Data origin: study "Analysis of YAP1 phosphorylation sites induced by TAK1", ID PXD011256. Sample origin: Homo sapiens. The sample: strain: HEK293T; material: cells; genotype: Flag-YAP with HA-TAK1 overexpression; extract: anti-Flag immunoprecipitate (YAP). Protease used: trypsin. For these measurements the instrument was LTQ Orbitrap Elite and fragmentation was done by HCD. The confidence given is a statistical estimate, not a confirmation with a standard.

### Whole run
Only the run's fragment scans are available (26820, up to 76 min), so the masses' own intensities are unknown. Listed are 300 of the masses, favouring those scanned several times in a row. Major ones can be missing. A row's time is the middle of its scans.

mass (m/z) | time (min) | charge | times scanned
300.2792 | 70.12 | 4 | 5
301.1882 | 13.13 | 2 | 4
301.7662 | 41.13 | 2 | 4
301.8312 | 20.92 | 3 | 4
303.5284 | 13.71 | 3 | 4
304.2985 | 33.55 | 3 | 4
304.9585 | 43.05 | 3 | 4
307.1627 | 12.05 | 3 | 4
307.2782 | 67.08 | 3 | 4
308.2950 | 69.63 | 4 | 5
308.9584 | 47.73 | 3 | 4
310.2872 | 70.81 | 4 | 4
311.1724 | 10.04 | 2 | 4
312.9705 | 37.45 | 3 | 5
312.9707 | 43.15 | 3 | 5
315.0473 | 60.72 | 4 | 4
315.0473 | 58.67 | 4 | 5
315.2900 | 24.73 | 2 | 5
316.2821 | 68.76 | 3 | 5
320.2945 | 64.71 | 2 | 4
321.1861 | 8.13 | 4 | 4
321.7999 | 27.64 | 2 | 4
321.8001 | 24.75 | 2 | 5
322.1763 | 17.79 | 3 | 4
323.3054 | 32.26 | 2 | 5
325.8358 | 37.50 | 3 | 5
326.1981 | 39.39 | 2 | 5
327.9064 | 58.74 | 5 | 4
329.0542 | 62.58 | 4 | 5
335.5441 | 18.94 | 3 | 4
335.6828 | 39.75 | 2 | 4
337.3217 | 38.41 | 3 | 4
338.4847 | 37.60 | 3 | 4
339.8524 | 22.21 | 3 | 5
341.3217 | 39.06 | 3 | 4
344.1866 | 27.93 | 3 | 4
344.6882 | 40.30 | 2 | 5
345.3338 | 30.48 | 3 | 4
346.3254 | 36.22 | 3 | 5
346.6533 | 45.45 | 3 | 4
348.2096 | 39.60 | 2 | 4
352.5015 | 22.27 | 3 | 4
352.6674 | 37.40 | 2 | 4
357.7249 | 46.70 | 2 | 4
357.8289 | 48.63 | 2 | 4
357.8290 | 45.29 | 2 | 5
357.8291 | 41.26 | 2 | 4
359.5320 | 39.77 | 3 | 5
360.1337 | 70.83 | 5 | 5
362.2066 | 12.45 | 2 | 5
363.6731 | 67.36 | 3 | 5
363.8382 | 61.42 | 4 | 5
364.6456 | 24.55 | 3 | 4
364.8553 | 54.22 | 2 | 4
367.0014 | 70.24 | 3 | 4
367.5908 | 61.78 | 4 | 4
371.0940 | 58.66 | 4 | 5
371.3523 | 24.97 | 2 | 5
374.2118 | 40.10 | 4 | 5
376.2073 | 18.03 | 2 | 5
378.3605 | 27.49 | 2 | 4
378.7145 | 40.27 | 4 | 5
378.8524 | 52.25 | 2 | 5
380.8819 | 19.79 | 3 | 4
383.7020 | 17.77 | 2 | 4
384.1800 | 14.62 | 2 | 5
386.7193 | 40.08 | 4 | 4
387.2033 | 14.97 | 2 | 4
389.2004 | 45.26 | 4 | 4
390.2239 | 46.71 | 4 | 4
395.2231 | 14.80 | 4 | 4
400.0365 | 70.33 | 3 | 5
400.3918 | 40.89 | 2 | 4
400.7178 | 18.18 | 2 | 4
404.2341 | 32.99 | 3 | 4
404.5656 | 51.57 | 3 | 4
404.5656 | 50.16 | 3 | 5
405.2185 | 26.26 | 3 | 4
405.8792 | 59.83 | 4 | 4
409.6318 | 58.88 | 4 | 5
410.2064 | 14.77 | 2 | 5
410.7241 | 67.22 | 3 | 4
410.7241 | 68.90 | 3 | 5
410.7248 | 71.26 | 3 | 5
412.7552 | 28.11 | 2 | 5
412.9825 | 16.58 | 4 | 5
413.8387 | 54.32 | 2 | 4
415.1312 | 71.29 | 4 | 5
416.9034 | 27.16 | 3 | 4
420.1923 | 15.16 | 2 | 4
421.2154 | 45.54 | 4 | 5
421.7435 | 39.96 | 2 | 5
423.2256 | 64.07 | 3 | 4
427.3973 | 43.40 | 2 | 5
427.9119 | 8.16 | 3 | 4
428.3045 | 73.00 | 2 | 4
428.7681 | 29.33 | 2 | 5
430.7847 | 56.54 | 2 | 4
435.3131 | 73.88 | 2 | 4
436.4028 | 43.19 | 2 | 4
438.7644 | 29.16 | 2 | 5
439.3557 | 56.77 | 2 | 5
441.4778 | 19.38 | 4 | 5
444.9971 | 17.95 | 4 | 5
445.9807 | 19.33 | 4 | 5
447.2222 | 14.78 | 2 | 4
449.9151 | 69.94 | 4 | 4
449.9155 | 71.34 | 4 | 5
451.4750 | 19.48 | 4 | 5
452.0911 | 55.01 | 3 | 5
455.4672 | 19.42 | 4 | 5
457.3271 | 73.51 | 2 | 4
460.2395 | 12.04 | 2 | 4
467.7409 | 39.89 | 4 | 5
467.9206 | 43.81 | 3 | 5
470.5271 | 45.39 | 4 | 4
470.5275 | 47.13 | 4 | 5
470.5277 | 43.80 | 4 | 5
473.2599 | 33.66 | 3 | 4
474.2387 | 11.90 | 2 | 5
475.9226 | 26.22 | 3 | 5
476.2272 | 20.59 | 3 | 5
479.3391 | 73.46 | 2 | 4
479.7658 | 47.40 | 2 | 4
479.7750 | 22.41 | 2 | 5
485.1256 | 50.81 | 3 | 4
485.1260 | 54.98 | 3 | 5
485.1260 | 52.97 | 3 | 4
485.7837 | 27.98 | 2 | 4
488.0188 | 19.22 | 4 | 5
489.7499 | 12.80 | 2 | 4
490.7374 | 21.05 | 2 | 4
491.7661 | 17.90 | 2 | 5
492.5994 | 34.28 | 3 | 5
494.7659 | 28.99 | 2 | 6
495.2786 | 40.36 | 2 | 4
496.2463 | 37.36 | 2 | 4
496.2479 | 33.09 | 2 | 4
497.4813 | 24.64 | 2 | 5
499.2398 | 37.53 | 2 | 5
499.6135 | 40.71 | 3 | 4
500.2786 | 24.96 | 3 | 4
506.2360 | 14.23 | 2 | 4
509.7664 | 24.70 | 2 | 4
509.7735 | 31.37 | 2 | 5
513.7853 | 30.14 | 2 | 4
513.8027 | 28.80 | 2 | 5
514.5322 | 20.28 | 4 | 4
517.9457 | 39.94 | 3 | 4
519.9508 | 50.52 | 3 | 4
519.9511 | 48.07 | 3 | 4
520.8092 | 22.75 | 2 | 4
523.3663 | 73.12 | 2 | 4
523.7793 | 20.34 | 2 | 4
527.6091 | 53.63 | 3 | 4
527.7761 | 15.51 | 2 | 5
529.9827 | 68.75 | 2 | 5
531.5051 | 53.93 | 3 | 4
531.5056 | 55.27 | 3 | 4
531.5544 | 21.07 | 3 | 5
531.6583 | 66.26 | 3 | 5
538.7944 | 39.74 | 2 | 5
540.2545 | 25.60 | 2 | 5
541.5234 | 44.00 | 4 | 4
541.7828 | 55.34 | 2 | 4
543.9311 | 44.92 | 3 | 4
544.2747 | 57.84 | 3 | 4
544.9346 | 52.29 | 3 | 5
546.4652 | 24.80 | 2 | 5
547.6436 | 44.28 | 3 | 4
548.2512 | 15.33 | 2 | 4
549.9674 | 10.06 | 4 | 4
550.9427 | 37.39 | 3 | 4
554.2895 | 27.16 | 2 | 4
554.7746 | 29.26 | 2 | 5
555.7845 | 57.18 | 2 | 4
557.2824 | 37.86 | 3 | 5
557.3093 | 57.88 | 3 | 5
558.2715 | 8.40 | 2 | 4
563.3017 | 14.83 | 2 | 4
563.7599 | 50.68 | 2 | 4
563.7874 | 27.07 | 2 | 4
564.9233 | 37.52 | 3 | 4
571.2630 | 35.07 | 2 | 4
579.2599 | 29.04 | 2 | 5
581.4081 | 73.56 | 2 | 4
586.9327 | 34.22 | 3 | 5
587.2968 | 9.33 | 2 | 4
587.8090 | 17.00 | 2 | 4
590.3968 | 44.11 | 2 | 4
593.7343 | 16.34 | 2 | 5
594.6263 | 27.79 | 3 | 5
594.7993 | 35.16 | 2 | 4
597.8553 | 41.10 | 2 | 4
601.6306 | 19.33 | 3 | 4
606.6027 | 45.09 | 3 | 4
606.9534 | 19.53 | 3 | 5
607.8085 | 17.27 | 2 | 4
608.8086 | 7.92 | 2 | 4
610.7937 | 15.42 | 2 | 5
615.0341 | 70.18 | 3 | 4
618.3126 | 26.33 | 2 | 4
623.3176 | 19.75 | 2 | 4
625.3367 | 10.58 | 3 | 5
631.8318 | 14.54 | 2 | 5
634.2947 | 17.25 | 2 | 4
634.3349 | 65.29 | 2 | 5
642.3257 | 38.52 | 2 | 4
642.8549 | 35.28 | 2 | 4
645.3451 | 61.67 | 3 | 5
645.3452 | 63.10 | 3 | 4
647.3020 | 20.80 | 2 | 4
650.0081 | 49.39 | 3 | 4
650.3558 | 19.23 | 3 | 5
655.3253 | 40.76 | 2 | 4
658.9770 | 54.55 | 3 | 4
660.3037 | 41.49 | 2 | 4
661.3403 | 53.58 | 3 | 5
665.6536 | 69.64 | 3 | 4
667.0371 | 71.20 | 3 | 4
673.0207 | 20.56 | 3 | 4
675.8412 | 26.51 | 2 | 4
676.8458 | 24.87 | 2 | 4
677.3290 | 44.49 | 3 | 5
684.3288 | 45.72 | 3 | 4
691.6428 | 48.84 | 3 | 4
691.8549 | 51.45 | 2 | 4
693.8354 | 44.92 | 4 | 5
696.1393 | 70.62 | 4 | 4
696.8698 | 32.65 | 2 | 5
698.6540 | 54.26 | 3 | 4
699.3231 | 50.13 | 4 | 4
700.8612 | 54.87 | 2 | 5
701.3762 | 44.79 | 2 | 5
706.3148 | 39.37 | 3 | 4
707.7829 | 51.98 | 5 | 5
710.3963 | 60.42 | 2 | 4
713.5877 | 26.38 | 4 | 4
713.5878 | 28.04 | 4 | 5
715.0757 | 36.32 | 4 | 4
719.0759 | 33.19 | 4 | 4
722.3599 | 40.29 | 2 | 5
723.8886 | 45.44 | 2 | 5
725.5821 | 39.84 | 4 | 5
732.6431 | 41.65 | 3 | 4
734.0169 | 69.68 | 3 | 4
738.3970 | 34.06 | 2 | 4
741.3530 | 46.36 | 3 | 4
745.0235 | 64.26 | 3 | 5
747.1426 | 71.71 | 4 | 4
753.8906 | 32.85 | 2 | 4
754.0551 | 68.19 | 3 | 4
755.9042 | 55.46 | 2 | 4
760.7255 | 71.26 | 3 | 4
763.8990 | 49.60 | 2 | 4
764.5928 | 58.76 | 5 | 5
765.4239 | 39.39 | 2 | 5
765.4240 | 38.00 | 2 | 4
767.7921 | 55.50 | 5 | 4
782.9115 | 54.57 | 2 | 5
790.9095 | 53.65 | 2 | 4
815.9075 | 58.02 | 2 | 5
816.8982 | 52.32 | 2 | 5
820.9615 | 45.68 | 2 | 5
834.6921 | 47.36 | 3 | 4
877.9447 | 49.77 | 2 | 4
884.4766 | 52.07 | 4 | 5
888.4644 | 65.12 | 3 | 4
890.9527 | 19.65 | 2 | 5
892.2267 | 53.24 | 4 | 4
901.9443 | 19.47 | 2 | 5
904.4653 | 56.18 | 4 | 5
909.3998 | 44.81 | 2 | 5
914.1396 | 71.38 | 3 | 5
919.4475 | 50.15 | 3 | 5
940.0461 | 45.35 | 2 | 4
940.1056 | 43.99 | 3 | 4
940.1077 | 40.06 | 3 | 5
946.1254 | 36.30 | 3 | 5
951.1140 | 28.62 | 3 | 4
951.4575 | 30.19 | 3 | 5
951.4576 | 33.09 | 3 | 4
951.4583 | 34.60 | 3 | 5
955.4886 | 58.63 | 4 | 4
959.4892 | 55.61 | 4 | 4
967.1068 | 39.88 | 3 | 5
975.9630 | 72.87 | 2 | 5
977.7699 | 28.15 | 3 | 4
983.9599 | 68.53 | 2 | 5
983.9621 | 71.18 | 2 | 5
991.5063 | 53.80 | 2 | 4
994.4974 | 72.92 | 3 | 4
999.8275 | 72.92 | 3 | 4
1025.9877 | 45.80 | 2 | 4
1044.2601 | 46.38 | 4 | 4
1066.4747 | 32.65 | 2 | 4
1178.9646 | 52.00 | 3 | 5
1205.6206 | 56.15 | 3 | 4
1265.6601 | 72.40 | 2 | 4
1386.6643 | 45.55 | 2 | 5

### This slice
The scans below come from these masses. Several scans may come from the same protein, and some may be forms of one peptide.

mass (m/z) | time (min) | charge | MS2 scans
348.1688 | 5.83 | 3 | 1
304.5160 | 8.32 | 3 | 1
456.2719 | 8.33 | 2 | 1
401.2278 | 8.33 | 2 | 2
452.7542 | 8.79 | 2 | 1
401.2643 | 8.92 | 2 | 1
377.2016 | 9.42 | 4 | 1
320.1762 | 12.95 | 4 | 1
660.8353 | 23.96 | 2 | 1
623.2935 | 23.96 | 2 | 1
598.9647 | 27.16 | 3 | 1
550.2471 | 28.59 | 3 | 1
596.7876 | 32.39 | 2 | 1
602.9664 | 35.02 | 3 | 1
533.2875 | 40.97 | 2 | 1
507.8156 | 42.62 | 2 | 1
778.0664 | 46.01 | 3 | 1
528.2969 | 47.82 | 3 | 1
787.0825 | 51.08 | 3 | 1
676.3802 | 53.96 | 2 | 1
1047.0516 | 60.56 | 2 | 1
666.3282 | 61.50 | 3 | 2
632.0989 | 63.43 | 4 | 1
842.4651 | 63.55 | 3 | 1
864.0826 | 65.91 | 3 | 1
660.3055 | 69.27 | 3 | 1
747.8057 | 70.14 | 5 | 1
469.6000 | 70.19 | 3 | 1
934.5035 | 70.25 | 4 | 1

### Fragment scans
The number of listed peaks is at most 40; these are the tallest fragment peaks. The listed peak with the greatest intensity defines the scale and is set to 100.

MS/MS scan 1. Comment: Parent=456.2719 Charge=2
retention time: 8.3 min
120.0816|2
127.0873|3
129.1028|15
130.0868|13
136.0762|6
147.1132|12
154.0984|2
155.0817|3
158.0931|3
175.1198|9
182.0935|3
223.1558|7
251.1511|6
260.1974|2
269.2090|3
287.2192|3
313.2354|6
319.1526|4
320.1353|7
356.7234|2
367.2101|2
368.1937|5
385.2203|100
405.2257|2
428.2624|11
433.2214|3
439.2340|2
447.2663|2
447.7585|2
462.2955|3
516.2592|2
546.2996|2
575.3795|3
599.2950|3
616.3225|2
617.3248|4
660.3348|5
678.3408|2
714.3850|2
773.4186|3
Peptide call: QAHLTTLK
Estimated probability: 99%
From: IQ calmodulin-binding motif-containing protein 1 (IQCB1, Q15051)
Ions assigned: 129.1028 is y1-H2O+, 130.0868 is y1-NH3+, 147.1132 is y1+, 182.0935 is b2-H2O+, 260.1974 is y2+, 319.1526 is b3-H2O+, 320.1353 is b3-NH3+, 356.7234 is y6++, 433.2214 is b4-NH3+, 447.2663 is precursor-H2O++, 447.7585 is precursor-NH3++, 462.2955 is y4+, 575.3795 is y5+

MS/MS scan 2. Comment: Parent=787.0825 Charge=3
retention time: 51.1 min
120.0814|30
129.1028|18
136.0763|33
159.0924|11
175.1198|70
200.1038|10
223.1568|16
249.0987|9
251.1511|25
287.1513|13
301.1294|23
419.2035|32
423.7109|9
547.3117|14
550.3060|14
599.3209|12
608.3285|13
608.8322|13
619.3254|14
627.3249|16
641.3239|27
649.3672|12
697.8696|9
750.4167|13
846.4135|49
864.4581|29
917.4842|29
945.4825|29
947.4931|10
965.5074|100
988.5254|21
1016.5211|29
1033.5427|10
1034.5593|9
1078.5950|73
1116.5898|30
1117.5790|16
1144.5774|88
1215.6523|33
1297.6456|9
Peptide call: FRDPSSVGVAQHLTNTVFIDR
Estimated probability: 99%
From: Isoform 2 of Splicing regulatory glutamine/lysine-rich protein 1 (SREK1, Q8WXA9-2)
Ions assigned: 120.0814 is immonium F, 175.1198 is y1+, 200.1038 is AQ internal, 223.1568 is HL-CO internal, 251.1511 is HL internal, 287.1513 is b2-NH3+, 419.2035 is b3+, 423.7109 is b8++, 550.3060 is y4+, 599.3209 is y10-H2O++, 608.3285 is y10++, 608.8322 is y10++ isotope, 641.3239 is b12++, 649.3672 is y5+, 697.8696 is b13++, 750.4167 is y6+, 846.4135 is b8+, 864.4581 is y7+, 917.4842 is a9+, 945.4825 is b9+, 947.4931 is y8-H2O+, 965.5074 is y8+, 988.5254 is a10+, 1016.5211 is b10+, 1078.5950 is y9+, 1116.5898 is a11+, 1144.5774 is b11+, 1215.6523 is y10+

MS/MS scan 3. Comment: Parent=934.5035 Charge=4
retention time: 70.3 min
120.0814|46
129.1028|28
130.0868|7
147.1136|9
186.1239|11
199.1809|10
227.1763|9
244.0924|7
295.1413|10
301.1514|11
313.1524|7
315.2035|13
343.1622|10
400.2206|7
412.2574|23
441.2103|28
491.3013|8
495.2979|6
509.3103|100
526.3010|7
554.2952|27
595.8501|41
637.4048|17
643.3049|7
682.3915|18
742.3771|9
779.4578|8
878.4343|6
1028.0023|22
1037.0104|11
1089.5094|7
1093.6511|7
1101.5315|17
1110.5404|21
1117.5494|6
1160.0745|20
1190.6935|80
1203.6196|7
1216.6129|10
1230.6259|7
Peptide call: GKDVNEVFDLLSDMHGTLTFVLIPSQQIKPPPAK
Estimated probability: 99%
From: Protein PALS1 (PALS1, Q8N3R9)
Ions assigned: 120.0814 is immonium F, 129.1028 is y1-H2O+, 130.0868 is y1-NH3+, 147.1136 is y1+, 186.1239 is b2+, 199.1809 is LL-CO internal, 227.1763 is LL internal, 244.0924 is NE internal, 301.1514 is b3+, 313.1524 is b6-H2O++, 315.2035 is y3+, 343.1622 is VNE internal, 400.2206 is b4+, 412.2574 is y4+, 441.2103 is PSQQ internal, 495.2979 is y9-NH3++, 509.3103 is y5+, 554.2952 is PSQQI internal, 595.8501 is y11++, 637.4048 is y6+, 643.3049 is b6+, 682.3915 is PSQQIK internal, 742.3771 is b7+, 1028.0023 is b19-H2O++, 1037.0104 is b19++, 1101.5315 is b20-H2O++, 1110.5404 is b20++, 1117.5494 is b10+, 1160.0745 is b21++, 1190.6935 is y11+, 1216.6129 is b22++

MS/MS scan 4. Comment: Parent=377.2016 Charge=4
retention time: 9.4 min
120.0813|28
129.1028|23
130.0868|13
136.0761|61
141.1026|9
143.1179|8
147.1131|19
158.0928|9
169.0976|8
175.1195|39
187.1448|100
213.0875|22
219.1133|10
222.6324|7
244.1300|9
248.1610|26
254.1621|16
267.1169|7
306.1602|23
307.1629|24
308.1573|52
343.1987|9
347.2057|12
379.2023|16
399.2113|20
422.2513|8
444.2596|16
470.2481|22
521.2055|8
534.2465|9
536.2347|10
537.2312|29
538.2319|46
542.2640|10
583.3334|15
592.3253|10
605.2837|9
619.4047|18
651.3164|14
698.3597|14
Peptide call: PRPATSTPDLASHR
Estimated probability: 99%
From: Tyrosine-protein phosphatase non-receptor type 14 (PTPN14, Q15678)
Ions assigned: 158.0928 is y1-NH3+, 175.1195 is y1+, 254.1621 is b2+, 399.2113 is y3+, 422.2513 is b4+, 470.2481 is y4+, 583.3334 is y5+, 592.3253 is b6-H2O+, 698.3597 is y6+

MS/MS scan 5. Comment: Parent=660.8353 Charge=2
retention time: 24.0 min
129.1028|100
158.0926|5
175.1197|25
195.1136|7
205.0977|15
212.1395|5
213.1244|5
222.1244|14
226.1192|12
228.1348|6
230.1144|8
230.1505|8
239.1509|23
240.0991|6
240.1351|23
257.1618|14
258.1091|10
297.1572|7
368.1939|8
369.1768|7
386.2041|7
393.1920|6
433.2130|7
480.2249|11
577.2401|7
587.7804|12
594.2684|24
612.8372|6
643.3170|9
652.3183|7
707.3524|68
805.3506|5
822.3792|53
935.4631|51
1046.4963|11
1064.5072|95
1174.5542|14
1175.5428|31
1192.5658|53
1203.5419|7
Peptide call: KQELDLNSSMR
Estimated probability: 99%
From: Protein PALS1 (PALS1, Q8N3R9)
Ions assigned: 158.0926 is y1-NH3+, 175.1197 is y1+, 228.1348 is LN internal, 230.1144 is QE-CO internal, 239.1509 is b2-H2O+, 240.0991 is QE-H2O internal, 240.1351 is b2-NH3+, 257.1618 is b2+, 258.1091 is QE internal, 368.1939 is b3-H2O+, 369.1768 is b3-NH3+, 386.2041 is b3+, 393.1920 is y3+, 480.2249 is y4+, 577.2401 is y5-NH3+, 587.7804 is y10-H2O++, 594.2684 is y5+, 652.3183 is precursor-NH3++, 707.3524 is y6+, 805.3506 is y7-NH3+, 822.3792 is y7+, 935.4631 is y8+, 1046.4963 is y9-H2O+, 1064.5072 is y9+, 1174.5542 is y10-H2O+, 1175.5428 is y10-NH3+, 1192.5658 is y10+

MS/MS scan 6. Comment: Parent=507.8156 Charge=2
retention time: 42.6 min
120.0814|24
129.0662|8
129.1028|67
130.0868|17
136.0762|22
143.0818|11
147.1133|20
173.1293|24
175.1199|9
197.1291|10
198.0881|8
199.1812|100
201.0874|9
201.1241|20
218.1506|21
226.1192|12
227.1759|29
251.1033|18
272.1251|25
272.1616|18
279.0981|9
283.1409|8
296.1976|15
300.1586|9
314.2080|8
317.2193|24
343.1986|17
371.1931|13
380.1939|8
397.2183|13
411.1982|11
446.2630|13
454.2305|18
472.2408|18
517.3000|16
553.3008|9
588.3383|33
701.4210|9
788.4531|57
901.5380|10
Peptide call: ILSIAAEVAK
Estimated probability: 99%
From: IQ calmodulin-binding motif-containing protein 1 (IQCB1, Q15051)
Ions assigned: 129.1028 is y1-H2O+, 130.0868 is y1-NH3+, 143.0818 is AA internal, 147.1133 is y1+, 199.1812 is a2+, 201.0874 is AE internal, 201.1241 is y2-NH3+, 218.1506 is y2+, 227.1759 is b2+, 272.1251 is AAE internal, 272.1616 is SIA internal, 296.1976 is b3-H2O+, 300.1586 is AEV internal, 314.2080 is b3+, 317.2193 is y3+, 343.1986 is SIAA internal, 371.1931 is AAEV internal, 446.2630 is y4+, 517.3000 is y5+, 588.3383 is y6+, 701.4210 is y7+, 788.4531 is y8+, 901.5380 is y9+

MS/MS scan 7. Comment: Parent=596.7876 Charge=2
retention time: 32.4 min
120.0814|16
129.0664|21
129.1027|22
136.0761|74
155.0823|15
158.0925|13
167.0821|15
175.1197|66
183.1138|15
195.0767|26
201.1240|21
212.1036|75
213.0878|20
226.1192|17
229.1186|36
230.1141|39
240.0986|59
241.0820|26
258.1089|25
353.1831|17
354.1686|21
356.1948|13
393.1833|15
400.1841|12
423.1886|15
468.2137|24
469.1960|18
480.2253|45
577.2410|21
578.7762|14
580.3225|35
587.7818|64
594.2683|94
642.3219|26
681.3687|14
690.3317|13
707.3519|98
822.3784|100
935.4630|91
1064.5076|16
Relative to scan 5, this peptide measures about 128.10 Da lighter. Recurring here: scan 5's y1+, y4+, y5+, y6+, y7+, y8+ and y9+. Moved by the same mass: scan 5's b3+ to 258.1089 (b2+ here).
Peptide call: QELDLNSSMR
Estimated probability: 99%
From: Protein PALS1 (PALS1, Q8N3R9)
Ions assigned: 158.0925 is y1-NH3+, 175.1197 is y1+, 201.1240 is LD-CO internal, 229.1186 is LD internal, 230.1141 is a2+, 240.0986 is b2-H2O+, 241.0820 is b2-NH3+, 258.1089 is b2+, 353.1831 is b3-H2O+, 354.1686 is b3-NH3+, 468.2137 is b4-H2O+, 469.1960 is b4-NH3+, 480.2253 is y4+, 577.2410 is y5-NH3+, 587.7818 is precursor-H2O++, 594.2683 is y5+, 690.3317 is y6-NH3+, 707.3519 is y6+, 822.3784 is y7+, 935.4630 is y8+, 1064.5076 is y9+

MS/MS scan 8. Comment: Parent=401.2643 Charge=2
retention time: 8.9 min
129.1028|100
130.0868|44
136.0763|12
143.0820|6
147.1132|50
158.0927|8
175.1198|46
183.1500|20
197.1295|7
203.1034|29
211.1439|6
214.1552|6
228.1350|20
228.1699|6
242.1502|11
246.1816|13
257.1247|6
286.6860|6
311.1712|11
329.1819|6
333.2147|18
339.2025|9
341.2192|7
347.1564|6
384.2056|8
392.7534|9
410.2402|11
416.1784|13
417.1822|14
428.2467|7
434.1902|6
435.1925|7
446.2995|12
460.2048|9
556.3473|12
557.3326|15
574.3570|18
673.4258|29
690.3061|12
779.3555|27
Peptide call: KVQLSVK
Estimated probability: 99%
From: Tyrosine-protein phosphatase non-receptor type 14 (PTPN14, Q15678)
Ions assigned: 129.1028 is y1-H2O+, 130.0868 is y1-NH3+, 147.1132 is y1+, 211.1439 is b2-NH3+, 228.1699 is b2+, 246.1816 is y2+, 311.1712 is QLS-H2O internal, 329.1819 is QLS internal, 333.2147 is y3+, 339.2025 is b3-NH3+, 341.2192 is VQL internal, 392.7534 is precursor-NH3++, 446.2995 is y4+, 556.3473 is b5+, 557.3326 is y5-NH3+, 574.3570 is y5+, 673.4258 is y6+

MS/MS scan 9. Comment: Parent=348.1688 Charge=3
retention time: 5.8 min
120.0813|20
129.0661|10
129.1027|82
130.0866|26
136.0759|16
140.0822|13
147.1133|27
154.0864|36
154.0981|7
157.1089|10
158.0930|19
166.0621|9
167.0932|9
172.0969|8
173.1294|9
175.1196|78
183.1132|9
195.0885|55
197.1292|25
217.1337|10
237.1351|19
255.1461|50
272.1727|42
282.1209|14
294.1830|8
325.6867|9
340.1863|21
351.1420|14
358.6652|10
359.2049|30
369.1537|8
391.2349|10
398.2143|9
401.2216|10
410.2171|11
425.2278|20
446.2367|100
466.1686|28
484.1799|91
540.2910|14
Peptide call: HGSSDISSPR
Estimated probability: 99%
From: BUD13 homolog (BUD13, Q9BRD0)
Ions assigned: 157.1089 is y1-H2O+, 158.0930 is y1-NH3+, 167.0932 is a2+, 175.1196 is y1+, 195.0885 is b2+, 255.1461 is y2-NH3+, 272.1727 is y2+, 282.1209 is b3+, 351.1420 is b4-H2O+, 359.2049 is y3+, 369.1537 is b4+, 446.2367 is y4+, 466.1686 is b5-H2O+, 484.1799 is b5+

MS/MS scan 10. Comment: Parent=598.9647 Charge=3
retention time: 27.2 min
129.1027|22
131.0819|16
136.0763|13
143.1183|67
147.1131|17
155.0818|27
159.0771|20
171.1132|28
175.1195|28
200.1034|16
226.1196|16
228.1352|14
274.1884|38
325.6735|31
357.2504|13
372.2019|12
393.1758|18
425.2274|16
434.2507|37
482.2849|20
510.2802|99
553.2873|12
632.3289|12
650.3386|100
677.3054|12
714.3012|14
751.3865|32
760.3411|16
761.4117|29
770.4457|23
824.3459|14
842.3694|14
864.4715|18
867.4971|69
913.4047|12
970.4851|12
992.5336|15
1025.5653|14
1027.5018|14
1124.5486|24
Peptide call: R[Dimethyl]GGPGGPPGPLM[Oxidation]EQMGGR
Estimated probability: 30%
Alternatives: another sequence or form (70%)
From: RNA-binding protein EWS (EWSR1, Q01844), if the peptide is right
Ions assigned: 175.1195 is y1+, 372.2019 is b9-H2O++, 482.2849 is a6+, 510.2802 is b6+, 677.3054 is y6+, 760.3411 is y7-CH4SO+, 761.4117 is b9+, 824.3459 is y7+, 970.4851 is y9-CH4SO+, 1027.5018 is y10-CH4SO+, 1124.5486 is y11-CH4SO+

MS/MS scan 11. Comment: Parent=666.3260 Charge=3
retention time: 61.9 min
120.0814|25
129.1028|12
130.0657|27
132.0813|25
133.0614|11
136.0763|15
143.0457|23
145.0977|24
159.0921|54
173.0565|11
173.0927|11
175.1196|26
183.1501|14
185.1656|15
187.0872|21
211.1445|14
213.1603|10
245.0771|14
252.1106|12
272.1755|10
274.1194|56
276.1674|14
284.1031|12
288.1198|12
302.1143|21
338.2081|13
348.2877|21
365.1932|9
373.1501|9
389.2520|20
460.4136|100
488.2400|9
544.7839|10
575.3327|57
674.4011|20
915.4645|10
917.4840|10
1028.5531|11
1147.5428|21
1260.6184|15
Peptide call: DWALNHLDDNEVWITR
Estimated probability: 99%
From: Actin-related protein 5 (ACTR5, Q9H9F9)
Ions assigned: 159.0921 is immonium W, 175.1196 is y1+, 252.1106 is NH internal, 274.1194 is a2+, 276.1674 is y2+, 284.1031 is b2-H2O+, 302.1143 is b2+, 365.1932 is LNH internal, 373.1501 is b3+, 389.2520 is y3+, 575.3327 is y4+, 674.4011 is y5+, 917.4840 is y7+, 1147.5428 is y9+, 1260.6184 is y10+

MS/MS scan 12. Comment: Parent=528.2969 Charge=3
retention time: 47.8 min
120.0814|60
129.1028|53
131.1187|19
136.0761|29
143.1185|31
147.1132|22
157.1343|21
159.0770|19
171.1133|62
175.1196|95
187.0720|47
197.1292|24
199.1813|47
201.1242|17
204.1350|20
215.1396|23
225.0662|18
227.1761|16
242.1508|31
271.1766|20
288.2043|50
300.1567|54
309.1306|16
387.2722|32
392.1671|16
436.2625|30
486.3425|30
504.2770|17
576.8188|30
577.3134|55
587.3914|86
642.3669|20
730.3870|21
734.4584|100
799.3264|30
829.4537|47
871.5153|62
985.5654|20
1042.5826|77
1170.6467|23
Peptide call: LGELQGNHFTVVLR
Estimated probability: 99%
From: Pseudouridylate synthase 7 homolog (PUS7, Q96PZ0)
Ions assigned: 120.0814 is immonium F, 143.1185 is a2+, 159.0770 is GE-CO internal, 171.1133 is b2+, 175.1196 is y1+, 187.0720 is GE internal, 201.1242 is TV internal, 242.1508 is LQ internal, 271.1766 is y2-NH3+, 288.2043 is y2+, 300.1567 is b3+, 309.1306 is GNH internal, 387.2722 is y3+, 436.2625 is y7++, 486.3425 is y4+, 576.8188 is y10-H2O++, 577.3134 is y10-NH3++, 587.3914 is y5+, 642.3669 is y11++, 734.4584 is y6+, 871.5153 is y7+, 985.5654 is y8+, 1042.5826 is y9+, 1170.6467 is y10+

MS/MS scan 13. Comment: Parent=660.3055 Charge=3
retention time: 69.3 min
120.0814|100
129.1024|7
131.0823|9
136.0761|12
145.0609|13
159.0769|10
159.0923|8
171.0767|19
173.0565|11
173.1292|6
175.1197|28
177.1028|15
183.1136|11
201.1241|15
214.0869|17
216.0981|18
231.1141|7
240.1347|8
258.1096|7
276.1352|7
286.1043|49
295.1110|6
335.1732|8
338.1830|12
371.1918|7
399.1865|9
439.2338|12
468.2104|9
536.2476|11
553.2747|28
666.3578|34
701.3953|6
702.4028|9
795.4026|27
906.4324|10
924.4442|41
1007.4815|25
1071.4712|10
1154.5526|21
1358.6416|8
Peptide call: [Acetyl]-AGDLSAGFFM[Oxidation]EELNTYR
Estimated probability: 99%
From: Interferon-induced, double-stranded RNA-activated protein kinase (EIF2AK2, P19525)
Ions assigned: 120.0814 is immonium F, 131.0823 is SA-CO internal, 136.0761 is immonium Y, 145.0609 is GD-CO internal, 159.0769 is SA internal, 171.0767 is b2+, 173.0565 is GD internal, 173.1292 is LS-CO internal, 175.1197 is y1+, 183.1136 is LS-H2O internal, 201.1241 is LS internal, 216.0981 is NT internal, 258.1096 is a3+, 276.1352 is AGF internal, 286.1043 is b3+, 295.1110 is FM[Oxidation] internal, 338.1830 is y2+, 371.1918 is a4+, 399.1865 is b4+, 439.2338 is y3+, 468.2104 is b5-H2O+, 536.2476 is y8++, 553.2747 is y4+, 666.3578 is y5+, 795.4026 is y6+, 906.4324 is y7-H2O+, 924.4442 is y7+, 1007.4815 is y8-CH4SO+, 1071.4712 is y8+, 1154.5526 is y9-CH4SO+, 1358.6416 is y11-CH4SO+

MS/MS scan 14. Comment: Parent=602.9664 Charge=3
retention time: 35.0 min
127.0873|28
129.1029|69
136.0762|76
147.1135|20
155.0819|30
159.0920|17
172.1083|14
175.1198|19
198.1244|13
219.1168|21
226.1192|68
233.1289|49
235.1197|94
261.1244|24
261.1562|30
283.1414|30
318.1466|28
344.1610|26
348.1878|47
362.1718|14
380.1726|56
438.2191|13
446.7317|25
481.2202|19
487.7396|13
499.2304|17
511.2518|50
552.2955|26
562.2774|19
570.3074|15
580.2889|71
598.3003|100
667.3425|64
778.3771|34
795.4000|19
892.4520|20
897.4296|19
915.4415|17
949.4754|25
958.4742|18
Peptide call: HPYTVPYGPQGVYSNK
Estimated probability: 99%
From: Tyrosine-protein phosphatase non-receptor type 14 (PTPN14, Q15678)
Ions assigned: 127.0873 is GP-CO internal, 129.1029 is y1-H2O+, 136.0762 is immonium Y, 147.1135 is y1+, 155.0819 is GP internal, 198.1244 is PQ-CO internal, 226.1192 is PQ internal, 233.1289 is PY-CO internal, 235.1197 is b2+, 261.1244 is PY internal, 261.1562 is y2+, 283.1414 is GPQ internal, 318.1466 is PYG internal, 344.1610 is PYT-H2O internal, 348.1878 is y3+, 362.1718 is PYT internal, 380.1726 is b3-H2O+, 438.2191 is y8-NH3++, 446.7317 is y8++, 481.2202 is b4-H2O+, 499.2304 is b4+, 511.2518 is y4+, 570.3074 is a5+, 580.2889 is b5-H2O+, 598.3003 is b5+, 667.3425 is y6+, 778.3771 is y7-NH3+, 795.4000 is y7+, 892.4520 is y8+, 897.4296 is b8-H2O+, 915.4415 is b8+, 949.4754 is y9+

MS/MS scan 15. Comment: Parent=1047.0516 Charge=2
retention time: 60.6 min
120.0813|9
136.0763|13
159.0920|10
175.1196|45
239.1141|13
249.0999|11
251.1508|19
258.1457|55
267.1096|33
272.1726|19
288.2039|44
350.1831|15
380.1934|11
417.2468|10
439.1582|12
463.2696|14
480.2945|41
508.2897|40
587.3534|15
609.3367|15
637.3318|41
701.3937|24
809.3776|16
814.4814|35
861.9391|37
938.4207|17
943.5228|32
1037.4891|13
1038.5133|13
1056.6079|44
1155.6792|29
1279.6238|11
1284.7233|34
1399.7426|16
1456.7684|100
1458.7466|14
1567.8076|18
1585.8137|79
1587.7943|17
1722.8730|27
Peptide call: SGLLHEGDEVLEINGIEIR
Estimated probability: 99%
From: Protein PALS1 (PALS1, Q8N3R9)
Ions assigned: 175.1196 is y1+, 239.1141 is HE-CO internal, 249.0999 is HE-H2O internal, 251.1508 is LH internal, 258.1457 is b3+, 267.1096 is HE internal, 288.2039 is y2+, 380.1934 is LHE internal, 417.2468 is y3+, 439.1582 is HEGD internal, 480.2945 is a5+, 508.2897 is b5+, 587.3534 is y5+, 609.3367 is a6+, 637.3318 is b6+, 701.3937 is y6+, 809.3776 is b8+, 814.4814 is y7+, 861.9391 is y15++, 938.4207 is b9+, 943.5228 is y8+, 1037.4891 is b10+, 1056.6079 is y9+, 1155.6792 is y10+, 1279.6238 is b12+, 1284.7233 is y11+, 1399.7426 is y12+, 1456.7684 is y13+, 1567.8076 is y14-H2O+, 1585.8137 is y14+, 1722.8730 is y15+

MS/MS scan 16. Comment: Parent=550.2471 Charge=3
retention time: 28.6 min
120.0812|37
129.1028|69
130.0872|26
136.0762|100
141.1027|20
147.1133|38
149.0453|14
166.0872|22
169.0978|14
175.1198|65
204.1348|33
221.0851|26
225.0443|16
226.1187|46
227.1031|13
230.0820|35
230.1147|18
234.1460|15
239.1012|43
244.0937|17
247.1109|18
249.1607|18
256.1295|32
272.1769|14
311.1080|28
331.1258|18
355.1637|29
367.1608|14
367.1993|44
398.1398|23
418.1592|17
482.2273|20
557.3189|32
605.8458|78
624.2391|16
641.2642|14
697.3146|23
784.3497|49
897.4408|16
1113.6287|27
Peptide call: YM[Oxidation]SPEQISSQDYGK
Estimated probability: 99%
From: Interferon-induced, double-stranded RNA-activated protein kinase (EIF2AK2, P19525)
Ions assigned: 129.1028 is y1-H2O+, 130.0872 is y1-NH3+, 136.0762 is immonium Y, 147.1133 is y1+, 204.1348 is y2+, 247.1109 is b2-CH4SO+, 311.1080 is b2+, 331.1258 is SQD internal, 355.1637 is PEQ internal, 367.1993 is y3+, 398.1398 is b3+, 418.1592 is SSQD internal, 482.2273 is y4+, 624.2391 is b5+, 697.3146 is y6+, 784.3497 is y7+, 897.4408 is y8+

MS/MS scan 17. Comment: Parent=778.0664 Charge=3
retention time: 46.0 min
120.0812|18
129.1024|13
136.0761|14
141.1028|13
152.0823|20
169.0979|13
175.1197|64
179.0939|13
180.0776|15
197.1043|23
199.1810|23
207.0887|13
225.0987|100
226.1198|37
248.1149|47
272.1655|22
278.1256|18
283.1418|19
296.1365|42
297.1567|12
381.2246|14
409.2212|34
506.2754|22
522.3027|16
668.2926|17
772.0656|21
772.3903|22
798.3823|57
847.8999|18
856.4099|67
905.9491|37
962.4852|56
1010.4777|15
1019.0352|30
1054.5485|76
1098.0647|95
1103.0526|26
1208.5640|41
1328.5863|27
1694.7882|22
Peptide call: HSAIIVPSYRPTPDYETVMR
Estimated probability: 99%
From: Tyrosine-protein phosphatase non-receptor type 14 (PTPN14, Q15678)
Ions assigned: 136.0761 is immonium Y, 175.1197 is y1+, 197.1043 is a2+, 207.0887 is b2-H2O+, 225.0987 is b2+, 278.1256 is b3-H2O+, 296.1365 is b3+, 381.2246 is a4+, 409.2212 is b4+, 506.2754 is y4+, 522.3027 is b5+, 772.0656 is precursor-H2O+++, 772.3903 is precursor-NH3+++, 798.3823 is y6+, 847.8999 is y14-NH3++, 856.4099 is y14++, 905.9491 is y15++, 962.4852 is y16++, 1019.0352 is y17++, 1054.5485 is y18++, 1098.0647 is y19++, 1208.5640 is y10+, 1694.7882 is y14-NH3+

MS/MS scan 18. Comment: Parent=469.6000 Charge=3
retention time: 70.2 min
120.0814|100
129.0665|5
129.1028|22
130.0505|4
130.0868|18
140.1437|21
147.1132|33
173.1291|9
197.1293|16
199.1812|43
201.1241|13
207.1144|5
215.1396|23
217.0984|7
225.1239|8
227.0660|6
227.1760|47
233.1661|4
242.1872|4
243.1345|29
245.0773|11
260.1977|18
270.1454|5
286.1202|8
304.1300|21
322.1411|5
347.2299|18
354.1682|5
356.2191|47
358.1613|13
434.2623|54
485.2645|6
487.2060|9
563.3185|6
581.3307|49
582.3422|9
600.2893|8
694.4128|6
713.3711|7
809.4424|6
Peptide call: ILEIEDLFSSLK
Estimated probability: 99%
From: Protein PALS1 (PALS1, Q8N3R9)
Ions assigned: 120.0814 is immonium F, 129.1028 is y1-H2O+, 130.0868 is y1-NH3+, 147.1132 is y1+, 173.1291 is SL-CO internal, 199.1812 is a2+, 201.1241 is SL internal, 215.1396 is LE-CO internal, 225.1239 is LE-H2O internal, 227.0660 is ED-H2O internal, 227.1760 is b2+, 242.1872 is y2-H2O+, 243.1345 is LE internal, 245.0773 is ED internal, 260.1977 is y2+, 304.1300 is FSS-H2O internal, 322.1411 is FSS internal, 347.2299 is y3+, 356.2191 is b3+, 358.1613 is IED internal, 434.2623 is y4+, 485.2645 is LEIE internal, 487.2060 is EIED internal, 563.3185 is y5-H2O+, 581.3307 is y5+, 694.4128 is y6+, 713.3711 is b6+, 809.4424 is y7+

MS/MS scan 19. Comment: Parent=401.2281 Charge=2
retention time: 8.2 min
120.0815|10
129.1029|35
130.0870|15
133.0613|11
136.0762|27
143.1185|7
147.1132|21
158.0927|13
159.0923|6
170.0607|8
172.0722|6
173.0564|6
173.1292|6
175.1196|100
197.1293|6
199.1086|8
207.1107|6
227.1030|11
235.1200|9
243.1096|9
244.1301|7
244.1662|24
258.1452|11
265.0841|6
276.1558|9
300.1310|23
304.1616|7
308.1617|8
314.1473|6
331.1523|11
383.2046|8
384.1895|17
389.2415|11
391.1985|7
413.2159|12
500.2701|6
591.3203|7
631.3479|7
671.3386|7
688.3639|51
Peptide call: IGNQLEK
Estimated probability: 99%
From: Zinc finger protein 611 (ZNF611, Q8N823) (or a close relative)
Ions assigned: 129.1029 is y1-H2O+, 130.0870 is y1-NH3+, 143.1185 is a2+, 147.1132 is y1+, 258.1452 is y2-H2O+, 276.1558 is y2+, 300.1310 is GNQ internal, 389.2415 is y3+, 413.2159 is b4+, 500.2701 is y4-NH3+, 631.3479 is y5+, 671.3386 is y6-NH3+, 688.3639 is y6+

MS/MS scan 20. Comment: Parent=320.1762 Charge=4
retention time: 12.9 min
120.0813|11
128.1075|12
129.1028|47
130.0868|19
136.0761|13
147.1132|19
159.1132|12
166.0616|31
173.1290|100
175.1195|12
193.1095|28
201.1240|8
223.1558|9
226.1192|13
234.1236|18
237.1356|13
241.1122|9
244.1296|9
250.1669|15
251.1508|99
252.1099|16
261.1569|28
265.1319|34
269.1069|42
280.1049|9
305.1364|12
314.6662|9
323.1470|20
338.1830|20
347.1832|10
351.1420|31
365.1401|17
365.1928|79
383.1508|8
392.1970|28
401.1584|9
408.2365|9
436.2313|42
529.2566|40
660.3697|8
Peptide call: IHNAITVHMNK
Estimated probability: 99%
From: Protein PALS1 (PALS1, Q8N3R9)
Ions assigned: 129.1028 is y1-H2O+, 130.0868 is y1-NH3+, 147.1132 is y1+, 173.1290 is TV-CO internal, 201.1240 is TV internal, 223.1558 is a2+, 237.1356 is VH internal, 241.1122 is HM-CO internal, 244.1296 is y2-NH3+, 251.1508 is b2+, 252.1099 is HN internal, 261.1569 is y2+, 265.1319 is y4++, 269.1069 is HM internal, 314.6662 is y5++, 323.1470 is HNA internal, 338.1830 is TVH internal, 347.1832 is b3-H2O+, 365.1928 is b3+, 383.1508 is HMN internal, 392.1970 is y3+, 408.2365 is a4+, 436.2313 is b4+, 529.2566 is y4+

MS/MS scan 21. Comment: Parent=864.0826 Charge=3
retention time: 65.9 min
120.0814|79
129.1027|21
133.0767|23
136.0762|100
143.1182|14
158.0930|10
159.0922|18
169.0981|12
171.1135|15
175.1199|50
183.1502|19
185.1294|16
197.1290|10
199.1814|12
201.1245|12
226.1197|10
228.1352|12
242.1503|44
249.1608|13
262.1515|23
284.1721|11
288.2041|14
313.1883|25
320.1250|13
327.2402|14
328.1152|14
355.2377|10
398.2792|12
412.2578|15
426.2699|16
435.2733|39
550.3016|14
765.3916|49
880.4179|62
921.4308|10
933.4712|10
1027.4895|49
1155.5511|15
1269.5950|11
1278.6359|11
Peptide call: LAGLAVQADFGDYNQFDSQDFLR
Estimated probability: 99%
From: Tyrosine-protein phosphatase non-receptor type 14 (PTPN14, Q15678)
Ions assigned: 120.0814 is immonium F, 136.0762 is immonium Y, 143.1182 is GL-CO internal, 158.0930 is y1-NH3+, 171.1135 is GL internal, 175.1199 is y1+, 185.1294 is b2+, 228.1352 is VQ internal, 242.1503 is b3+, 288.2041 is y2+, 313.1883 is AGLA internal, 320.1250 is DFG internal, 327.2402 is a4+, 355.2377 is b4+, 398.2792 is a5+, 412.2578 is LAVQ internal, 426.2699 is b5+, 435.2733 is y3+, 550.3016 is y4+, 765.3916 is y6+, 880.4179 is y7+, 1027.4895 is y8+, 1155.5511 is y9+, 1269.5950 is y10+

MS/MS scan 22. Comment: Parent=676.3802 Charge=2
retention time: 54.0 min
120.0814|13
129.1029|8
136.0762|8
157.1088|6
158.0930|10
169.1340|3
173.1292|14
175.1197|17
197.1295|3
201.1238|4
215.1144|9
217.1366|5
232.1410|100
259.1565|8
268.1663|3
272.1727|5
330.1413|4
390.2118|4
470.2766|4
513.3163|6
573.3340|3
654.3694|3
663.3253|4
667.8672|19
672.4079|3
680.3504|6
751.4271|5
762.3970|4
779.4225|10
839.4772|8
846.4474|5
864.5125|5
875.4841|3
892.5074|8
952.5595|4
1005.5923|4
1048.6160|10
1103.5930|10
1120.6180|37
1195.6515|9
Peptide call: RFTFQVIIDGR
Estimated probability: 99%
From: Interferon-induced, double-stranded RNA-activated protein kinase (EIF2AK2, P19525)
Ions assigned: 120.0814 is immonium F, 157.1088 is y1-H2O+, 158.0930 is y1-NH3+, 175.1197 is y1+, 215.1144 is y2-NH3+, 232.1410 is y2+, 330.1413 is y3-NH3+, 390.2118 is b6++, 573.3340 is y5+, 663.3253 is b5-NH3+, 667.8672 is precursor-NH3++, 672.4079 is y6+, 680.3504 is b5+, 751.4271 is a6+, 762.3970 is b6-NH3+, 779.4225 is b6+, 864.5125 is a7+, 875.4841 is b7-NH3+, 892.5074 is b7+, 1005.5923 is b8+, 1103.5930 is b9-NH3+, 1120.6180 is b9+, 1195.6515 is y10+

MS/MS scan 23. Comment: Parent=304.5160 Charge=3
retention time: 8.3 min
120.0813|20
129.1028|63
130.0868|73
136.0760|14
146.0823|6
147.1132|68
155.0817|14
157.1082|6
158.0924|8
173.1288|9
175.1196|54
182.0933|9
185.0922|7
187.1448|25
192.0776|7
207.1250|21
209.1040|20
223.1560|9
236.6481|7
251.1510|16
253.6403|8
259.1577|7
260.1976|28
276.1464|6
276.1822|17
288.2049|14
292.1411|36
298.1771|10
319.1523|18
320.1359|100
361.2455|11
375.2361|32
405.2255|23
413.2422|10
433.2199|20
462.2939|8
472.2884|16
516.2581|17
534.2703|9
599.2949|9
The same neutral mass as scan 1, at another charge and at about the same time. Shared peaks include that scan's y1+, y2+ and y4+.
Peptide call: QAHLTTLK
Estimated probability: 99%
From: IQ calmodulin-binding motif-containing protein 1 (IQCB1, Q15051)
Ions assigned: 129.1028 is y1-H2O+, 130.0868 is y1-NH3+, 147.1132 is y1+, 182.0933 is b2-H2O+, 209.1040 is AH internal, 223.1560 is HL-CO internal, 251.1510 is HL internal, 260.1976 is y2+, 319.1523 is b3-H2O+, 320.1359 is b3-NH3+, 361.2455 is y3+, 433.2199 is b4-NH3+, 462.2939 is y4+, 534.2703 is b5-NH3+

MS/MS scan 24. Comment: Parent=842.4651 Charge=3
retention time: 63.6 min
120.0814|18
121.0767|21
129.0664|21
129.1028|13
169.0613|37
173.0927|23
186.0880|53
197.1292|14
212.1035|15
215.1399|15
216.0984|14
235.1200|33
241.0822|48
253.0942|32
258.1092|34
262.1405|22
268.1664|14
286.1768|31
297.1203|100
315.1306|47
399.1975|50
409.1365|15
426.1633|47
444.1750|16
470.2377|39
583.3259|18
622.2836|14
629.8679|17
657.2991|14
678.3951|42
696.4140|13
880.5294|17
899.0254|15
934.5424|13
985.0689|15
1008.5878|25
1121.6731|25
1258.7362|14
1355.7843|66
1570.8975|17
Peptide call: EGQELTALLNTPHIQALLLAHDK
Estimated probability: 99%
From: Protein PALS1 (PALS1, Q8N3R9)
Ions assigned: 129.1028 is y1-H2O+, 169.0613 is b2-H2O+, 173.0927 is TA internal, 186.0880 is GQ internal, 197.1292 is LT-H2O internal, 215.1399 is LT internal, 216.0984 is NT internal, 235.1200 is PH internal, 253.0942 is HD internal, 258.1092 is QE internal, 262.1405 is y2+, 268.1664 is LTA-H2O internal, 286.1768 is LTA internal, 297.1203 is b3-H2O+, 315.1306 is b3+, 399.1975 is y3+, 426.1633 is b4-H2O+, 444.1750 is b4+, 470.2377 is y4+, 583.3259 is y5+, 629.8679 is y11++, 678.3951 is y12++, 696.4140 is y6+, 880.5294 is y8+, 899.0254 is y16++, 934.5424 is y17++, 985.0689 is y18++, 1008.5878 is y9+, 1121.6731 is y10+, 1258.7362 is y11+, 1355.7843 is y12+

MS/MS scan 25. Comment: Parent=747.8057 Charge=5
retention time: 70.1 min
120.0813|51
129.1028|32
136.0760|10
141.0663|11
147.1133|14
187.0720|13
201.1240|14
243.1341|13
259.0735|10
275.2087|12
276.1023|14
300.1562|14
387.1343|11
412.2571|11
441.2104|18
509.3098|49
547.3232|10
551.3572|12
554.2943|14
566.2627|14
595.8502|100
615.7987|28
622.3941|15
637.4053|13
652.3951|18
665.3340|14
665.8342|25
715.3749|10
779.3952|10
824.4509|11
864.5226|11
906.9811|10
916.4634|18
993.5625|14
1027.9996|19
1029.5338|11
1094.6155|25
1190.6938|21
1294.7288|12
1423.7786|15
Same neutral mass as scan 3, at another charge and at about the same time. Recurring here: that scan's y1+, y4+, y5+, y6+, y11+ and y11++.
Peptide call: GKDVNEVFDLLSDMHGTLTFVLIPSQQIKPPPAK
Estimated probability: 60%
Alternatives: another sequence or form (40%)
From: Protein PALS1 (PALS1, Q8N3R9), if the peptide is right
Ions assigned: 120.0813 is immonium F, 129.1028 is y1-H2O+, 147.1133 is y1+, 201.1240 is y2-NH3+, 412.2571 is y4+, 441.2104 is PSQQ internal, 509.3098 is y5+, 547.3232 is y10++, 554.2943 is PSQQI internal, 595.8502 is y11++, 637.4053 is y6+, 652.3951 is y12++, 1027.9996 is b19-H2O++, 1190.6938 is y11+, 1423.7786 is y26++
Probable second peptide in the scan: ADLEM[Oxidation]QIESLTEELAYLKK (3+), giving 187.0720 is b2+, 275.2087 is y2+, 300.1562 is b3+, 551.3572 is y4+, 622.3941 is y5+, 864.5226 is y7+, 993.5625 is y8+, 1094.6155 is y9+, 1294.7288 is y11+

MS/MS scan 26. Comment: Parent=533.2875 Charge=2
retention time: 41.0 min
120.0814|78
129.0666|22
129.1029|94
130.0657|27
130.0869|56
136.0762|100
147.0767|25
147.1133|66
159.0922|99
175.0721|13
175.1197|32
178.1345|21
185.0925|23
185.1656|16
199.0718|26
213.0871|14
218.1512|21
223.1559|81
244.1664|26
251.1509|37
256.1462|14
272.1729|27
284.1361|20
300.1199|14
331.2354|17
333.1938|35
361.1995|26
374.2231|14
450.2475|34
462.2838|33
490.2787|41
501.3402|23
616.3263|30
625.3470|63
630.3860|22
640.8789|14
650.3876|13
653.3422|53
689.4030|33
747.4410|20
Peptide call: HIQAPWWK
Estimated probability: 99%
From: IQ calmodulin-binding motif-containing protein 1 (IQCB1, Q15051)
Ions assigned: 129.1029 is y1-H2O+, 130.0869 is y1-NH3+, 147.1133 is y1+, 159.0922 is immonium W, 223.1559 is a2+, 251.1509 is b2+, 333.1938 is y2+, 361.1995 is b3-H2O+, 450.2475 is b4+, 616.3263 is y4+

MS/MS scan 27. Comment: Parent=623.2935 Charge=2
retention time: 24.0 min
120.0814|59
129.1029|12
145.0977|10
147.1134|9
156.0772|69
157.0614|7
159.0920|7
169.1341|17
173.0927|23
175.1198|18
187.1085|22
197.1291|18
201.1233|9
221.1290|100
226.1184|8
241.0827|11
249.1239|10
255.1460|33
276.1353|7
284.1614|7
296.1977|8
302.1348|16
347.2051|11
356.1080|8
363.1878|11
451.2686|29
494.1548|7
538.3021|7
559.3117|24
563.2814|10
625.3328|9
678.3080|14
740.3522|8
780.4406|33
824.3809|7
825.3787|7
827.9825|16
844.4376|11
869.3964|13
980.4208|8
Peptide call: TFQEDSSPVVH
Estimated probability: 99%
From: Tyrosine-protein phosphatase non-receptor type 14 (PTPN14, Q15678)
Ions assigned: 120.0814 is immonium F, 156.0772 is y1+, 169.1341 is PV-CO internal, 197.1291 is PV internal, 221.1290 is a2+, 249.1239 is b2+, 255.1460 is y2+, 276.1353 is FQ internal, 284.1614 is SPV internal, 296.1977 is PVV internal, 451.2686 is y4+, 538.3021 is y5+, 625.3328 is y6+, 740.3522 is y7+, 869.3964 is y8+

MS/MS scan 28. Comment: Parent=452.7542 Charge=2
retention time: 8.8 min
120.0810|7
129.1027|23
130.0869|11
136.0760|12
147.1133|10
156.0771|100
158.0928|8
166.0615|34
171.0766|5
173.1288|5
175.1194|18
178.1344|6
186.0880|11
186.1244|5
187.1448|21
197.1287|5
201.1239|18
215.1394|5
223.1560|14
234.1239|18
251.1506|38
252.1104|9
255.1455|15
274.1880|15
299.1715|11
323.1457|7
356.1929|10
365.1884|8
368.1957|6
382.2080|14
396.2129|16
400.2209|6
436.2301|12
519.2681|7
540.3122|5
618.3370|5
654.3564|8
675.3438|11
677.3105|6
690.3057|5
Relative to scan 20, the neutral mass is about 373.18 Da lighter. The peaks in common include scan 20's b2+ and b4+. Shifted by that mass: scan 20's y4+ to 156.0771 (y1+ here).
Peptide call: IHNAITVH
Estimated probability: 99%
From: Protein PALS1 (PALS1, Q8N3R9)
Ions assigned: 156.0771 is y1+, 158.0928 is NA-CO internal, 173.1288 is TV-CO internal, 186.0880 is NA internal, 187.1448 is IT-CO internal, 197.1287 is IT-H2O internal, 201.1239 is TV internal, 215.1394 is IT internal, 223.1560 is a2+, 251.1506 is b2+, 252.1104 is HN internal, 255.1455 is y2+, 299.1715 is NAI internal, 323.1457 is HNA internal, 356.1929 is y3+, 396.2129 is y7++, 400.2209 is NAIT internal, 436.2301 is b4+, 540.3122 is y5+, 654.3564 is y6+

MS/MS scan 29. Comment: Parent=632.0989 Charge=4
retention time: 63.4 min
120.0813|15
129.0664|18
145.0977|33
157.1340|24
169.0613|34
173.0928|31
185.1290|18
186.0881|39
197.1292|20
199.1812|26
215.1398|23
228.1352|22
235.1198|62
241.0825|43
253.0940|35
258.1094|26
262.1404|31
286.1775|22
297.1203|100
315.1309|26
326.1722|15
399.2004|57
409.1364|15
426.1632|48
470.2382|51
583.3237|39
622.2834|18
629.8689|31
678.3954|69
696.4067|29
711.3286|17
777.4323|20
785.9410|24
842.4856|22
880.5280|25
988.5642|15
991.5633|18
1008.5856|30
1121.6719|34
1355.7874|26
The same neutral mass as scan 24, at another charge and at about the same time. Recurring here: that scan's y5+, y6+, y8+, y9+, y10+, y11++, y12+ and y12++.
Peptide call: EGQELTALLNTPHIQALLLAHDK
Estimated probability: 99%
From: Protein PALS1 (PALS1, Q8N3R9)
Ions assigned: 145.0977 is TA-CO internal, 157.1340 is AL-CO internal, 169.0613 is b2-H2O+, 173.0928 is TA internal, 185.1290 is AL internal, 186.0881 is GQ internal, 197.1292 is LT-H2O internal, 215.1398 is LT internal, 228.1352 is LN internal, 235.1198 is PH internal, 253.0940 is HD internal, 258.1094 is QE internal, 262.1404 is y2+, 286.1775 is LTA internal, 297.1203 is b3-H2O+, 315.1309 is b3+, 399.2004 is y3+, 426.1632 is b4-H2O+, 470.2382 is y4+, 583.3237 is y5+, 629.8689 is y11++, 678.3954 is y12++, 696.4067 is y6+, 711.3286 is b7-H2O+, 777.4323 is y14-NH3++, 785.9410 is y14++, 842.4856 is y15++, 880.5280 is y8+, 991.5633 is y9-NH3+, 1008.5856 is y9+, 1121.6719 is y10+, 1355.7874 is y12+

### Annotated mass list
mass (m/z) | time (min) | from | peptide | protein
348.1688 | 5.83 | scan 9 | HGSSDISSPR | BUD13
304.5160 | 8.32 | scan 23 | QAHLTTLK | IQCB1
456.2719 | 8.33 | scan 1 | QAHLTTLK | IQCB1
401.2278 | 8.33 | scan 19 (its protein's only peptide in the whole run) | IGNQLEK | ZNF611 (or a close relative) (rests on one peptide)
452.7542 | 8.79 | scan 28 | IHNAITVH | PALS1
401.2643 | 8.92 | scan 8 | KVQLSVK | PTPN14
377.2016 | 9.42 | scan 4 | PRPATSTPDLASHR | PTPN14
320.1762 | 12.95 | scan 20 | IHNAITVHMNK | PALS1
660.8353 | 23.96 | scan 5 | KQELDLNSSMR | PALS1
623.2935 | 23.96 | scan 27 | TFQEDSSPVVH | PTPN14
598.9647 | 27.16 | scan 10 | R[Dimethyl]GGPGGPPGPLM[Oxidation]EQMGGR (only a guess) | EWSR1, if the peptide is right
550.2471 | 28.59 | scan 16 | YM[Oxidation]SPEQISSQDYGK | EIF2AK2
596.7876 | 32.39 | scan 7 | QELDLNSSMR | PALS1
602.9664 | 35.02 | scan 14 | HPYTVPYGPQGVYSNK | PTPN14
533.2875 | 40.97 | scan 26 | HIQAPWWK | IQCB1
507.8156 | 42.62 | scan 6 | ILSIAAEVAK | IQCB1
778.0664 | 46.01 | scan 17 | HSAIIVPSYRPTPDYETVMR | PTPN14
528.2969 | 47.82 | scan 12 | LGELQGNHFTVVLR | PUS7
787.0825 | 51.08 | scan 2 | FRDPSSVGVAQHLTNTVFIDR | SREK1
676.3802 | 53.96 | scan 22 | RFTFQVIIDGR | EIF2AK2
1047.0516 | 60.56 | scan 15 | SGLLHEGDEVLEINGIEIR | PALS1
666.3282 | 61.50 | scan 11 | DWALNHLDDNEVWITR | ACTR5
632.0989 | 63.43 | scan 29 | EGQELTALLNTPHIQALLLAHDK | PALS1
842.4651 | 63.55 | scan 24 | EGQELTALLNTPHIQALLLAHDK | PALS1
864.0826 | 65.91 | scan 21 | LAGLAVQADFGDYNQFDSQDFLR | PTPN14
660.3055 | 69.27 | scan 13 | [Acetyl]-AGDLSAGFFM[Oxidation]EELNTYR | EIF2AK2
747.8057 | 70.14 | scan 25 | GKDVNEVFDLLSDMHGTLTFVLIPSQQIKPPPAK (uncertain) | PALS1, if the peptide is right
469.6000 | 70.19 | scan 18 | ILEIEDLFSSLK | PALS1
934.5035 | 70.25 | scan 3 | GKDVNEVFDLLSDMHGTLTFVLIPSQQIKPPPAK | PALS1

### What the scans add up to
- Scans 1, 6, 23 and 26: 3 peptides of IQ calmodulin-binding motif-containing protein 1 (IQCB1, Q15051). These scans cover residues 10-19 and 551-566 of its 598 residues.
- Scans 3, 5, 7, 15, 18, 20, 24, 28 and 29: 8 peptides of Protein PALS1 (PALS1, Q8N3R9). These scans cover residues 76-86, 121-132, 165-175, 204-226 and 292-344 of its 675 residues. Scan 25 may belong here too.
- Scans 4, 8, 14, 17, 21 and 27: 6 peptides of Tyrosine-protein phosphatase non-receptor type 14 (PTPN14, Q15678). These scans cover residues 141-163, 431-450, 494-509, 573-586 and 601-618 of its 1187 residues.
- Scans 13, 16 and 22: 3 peptides of Interferon-induced, double-stranded RNA-activated protein kinase (EIF2AK2, P19525). These scans cover residues 2-18, 40-50 and 454-467 of its 551 residues.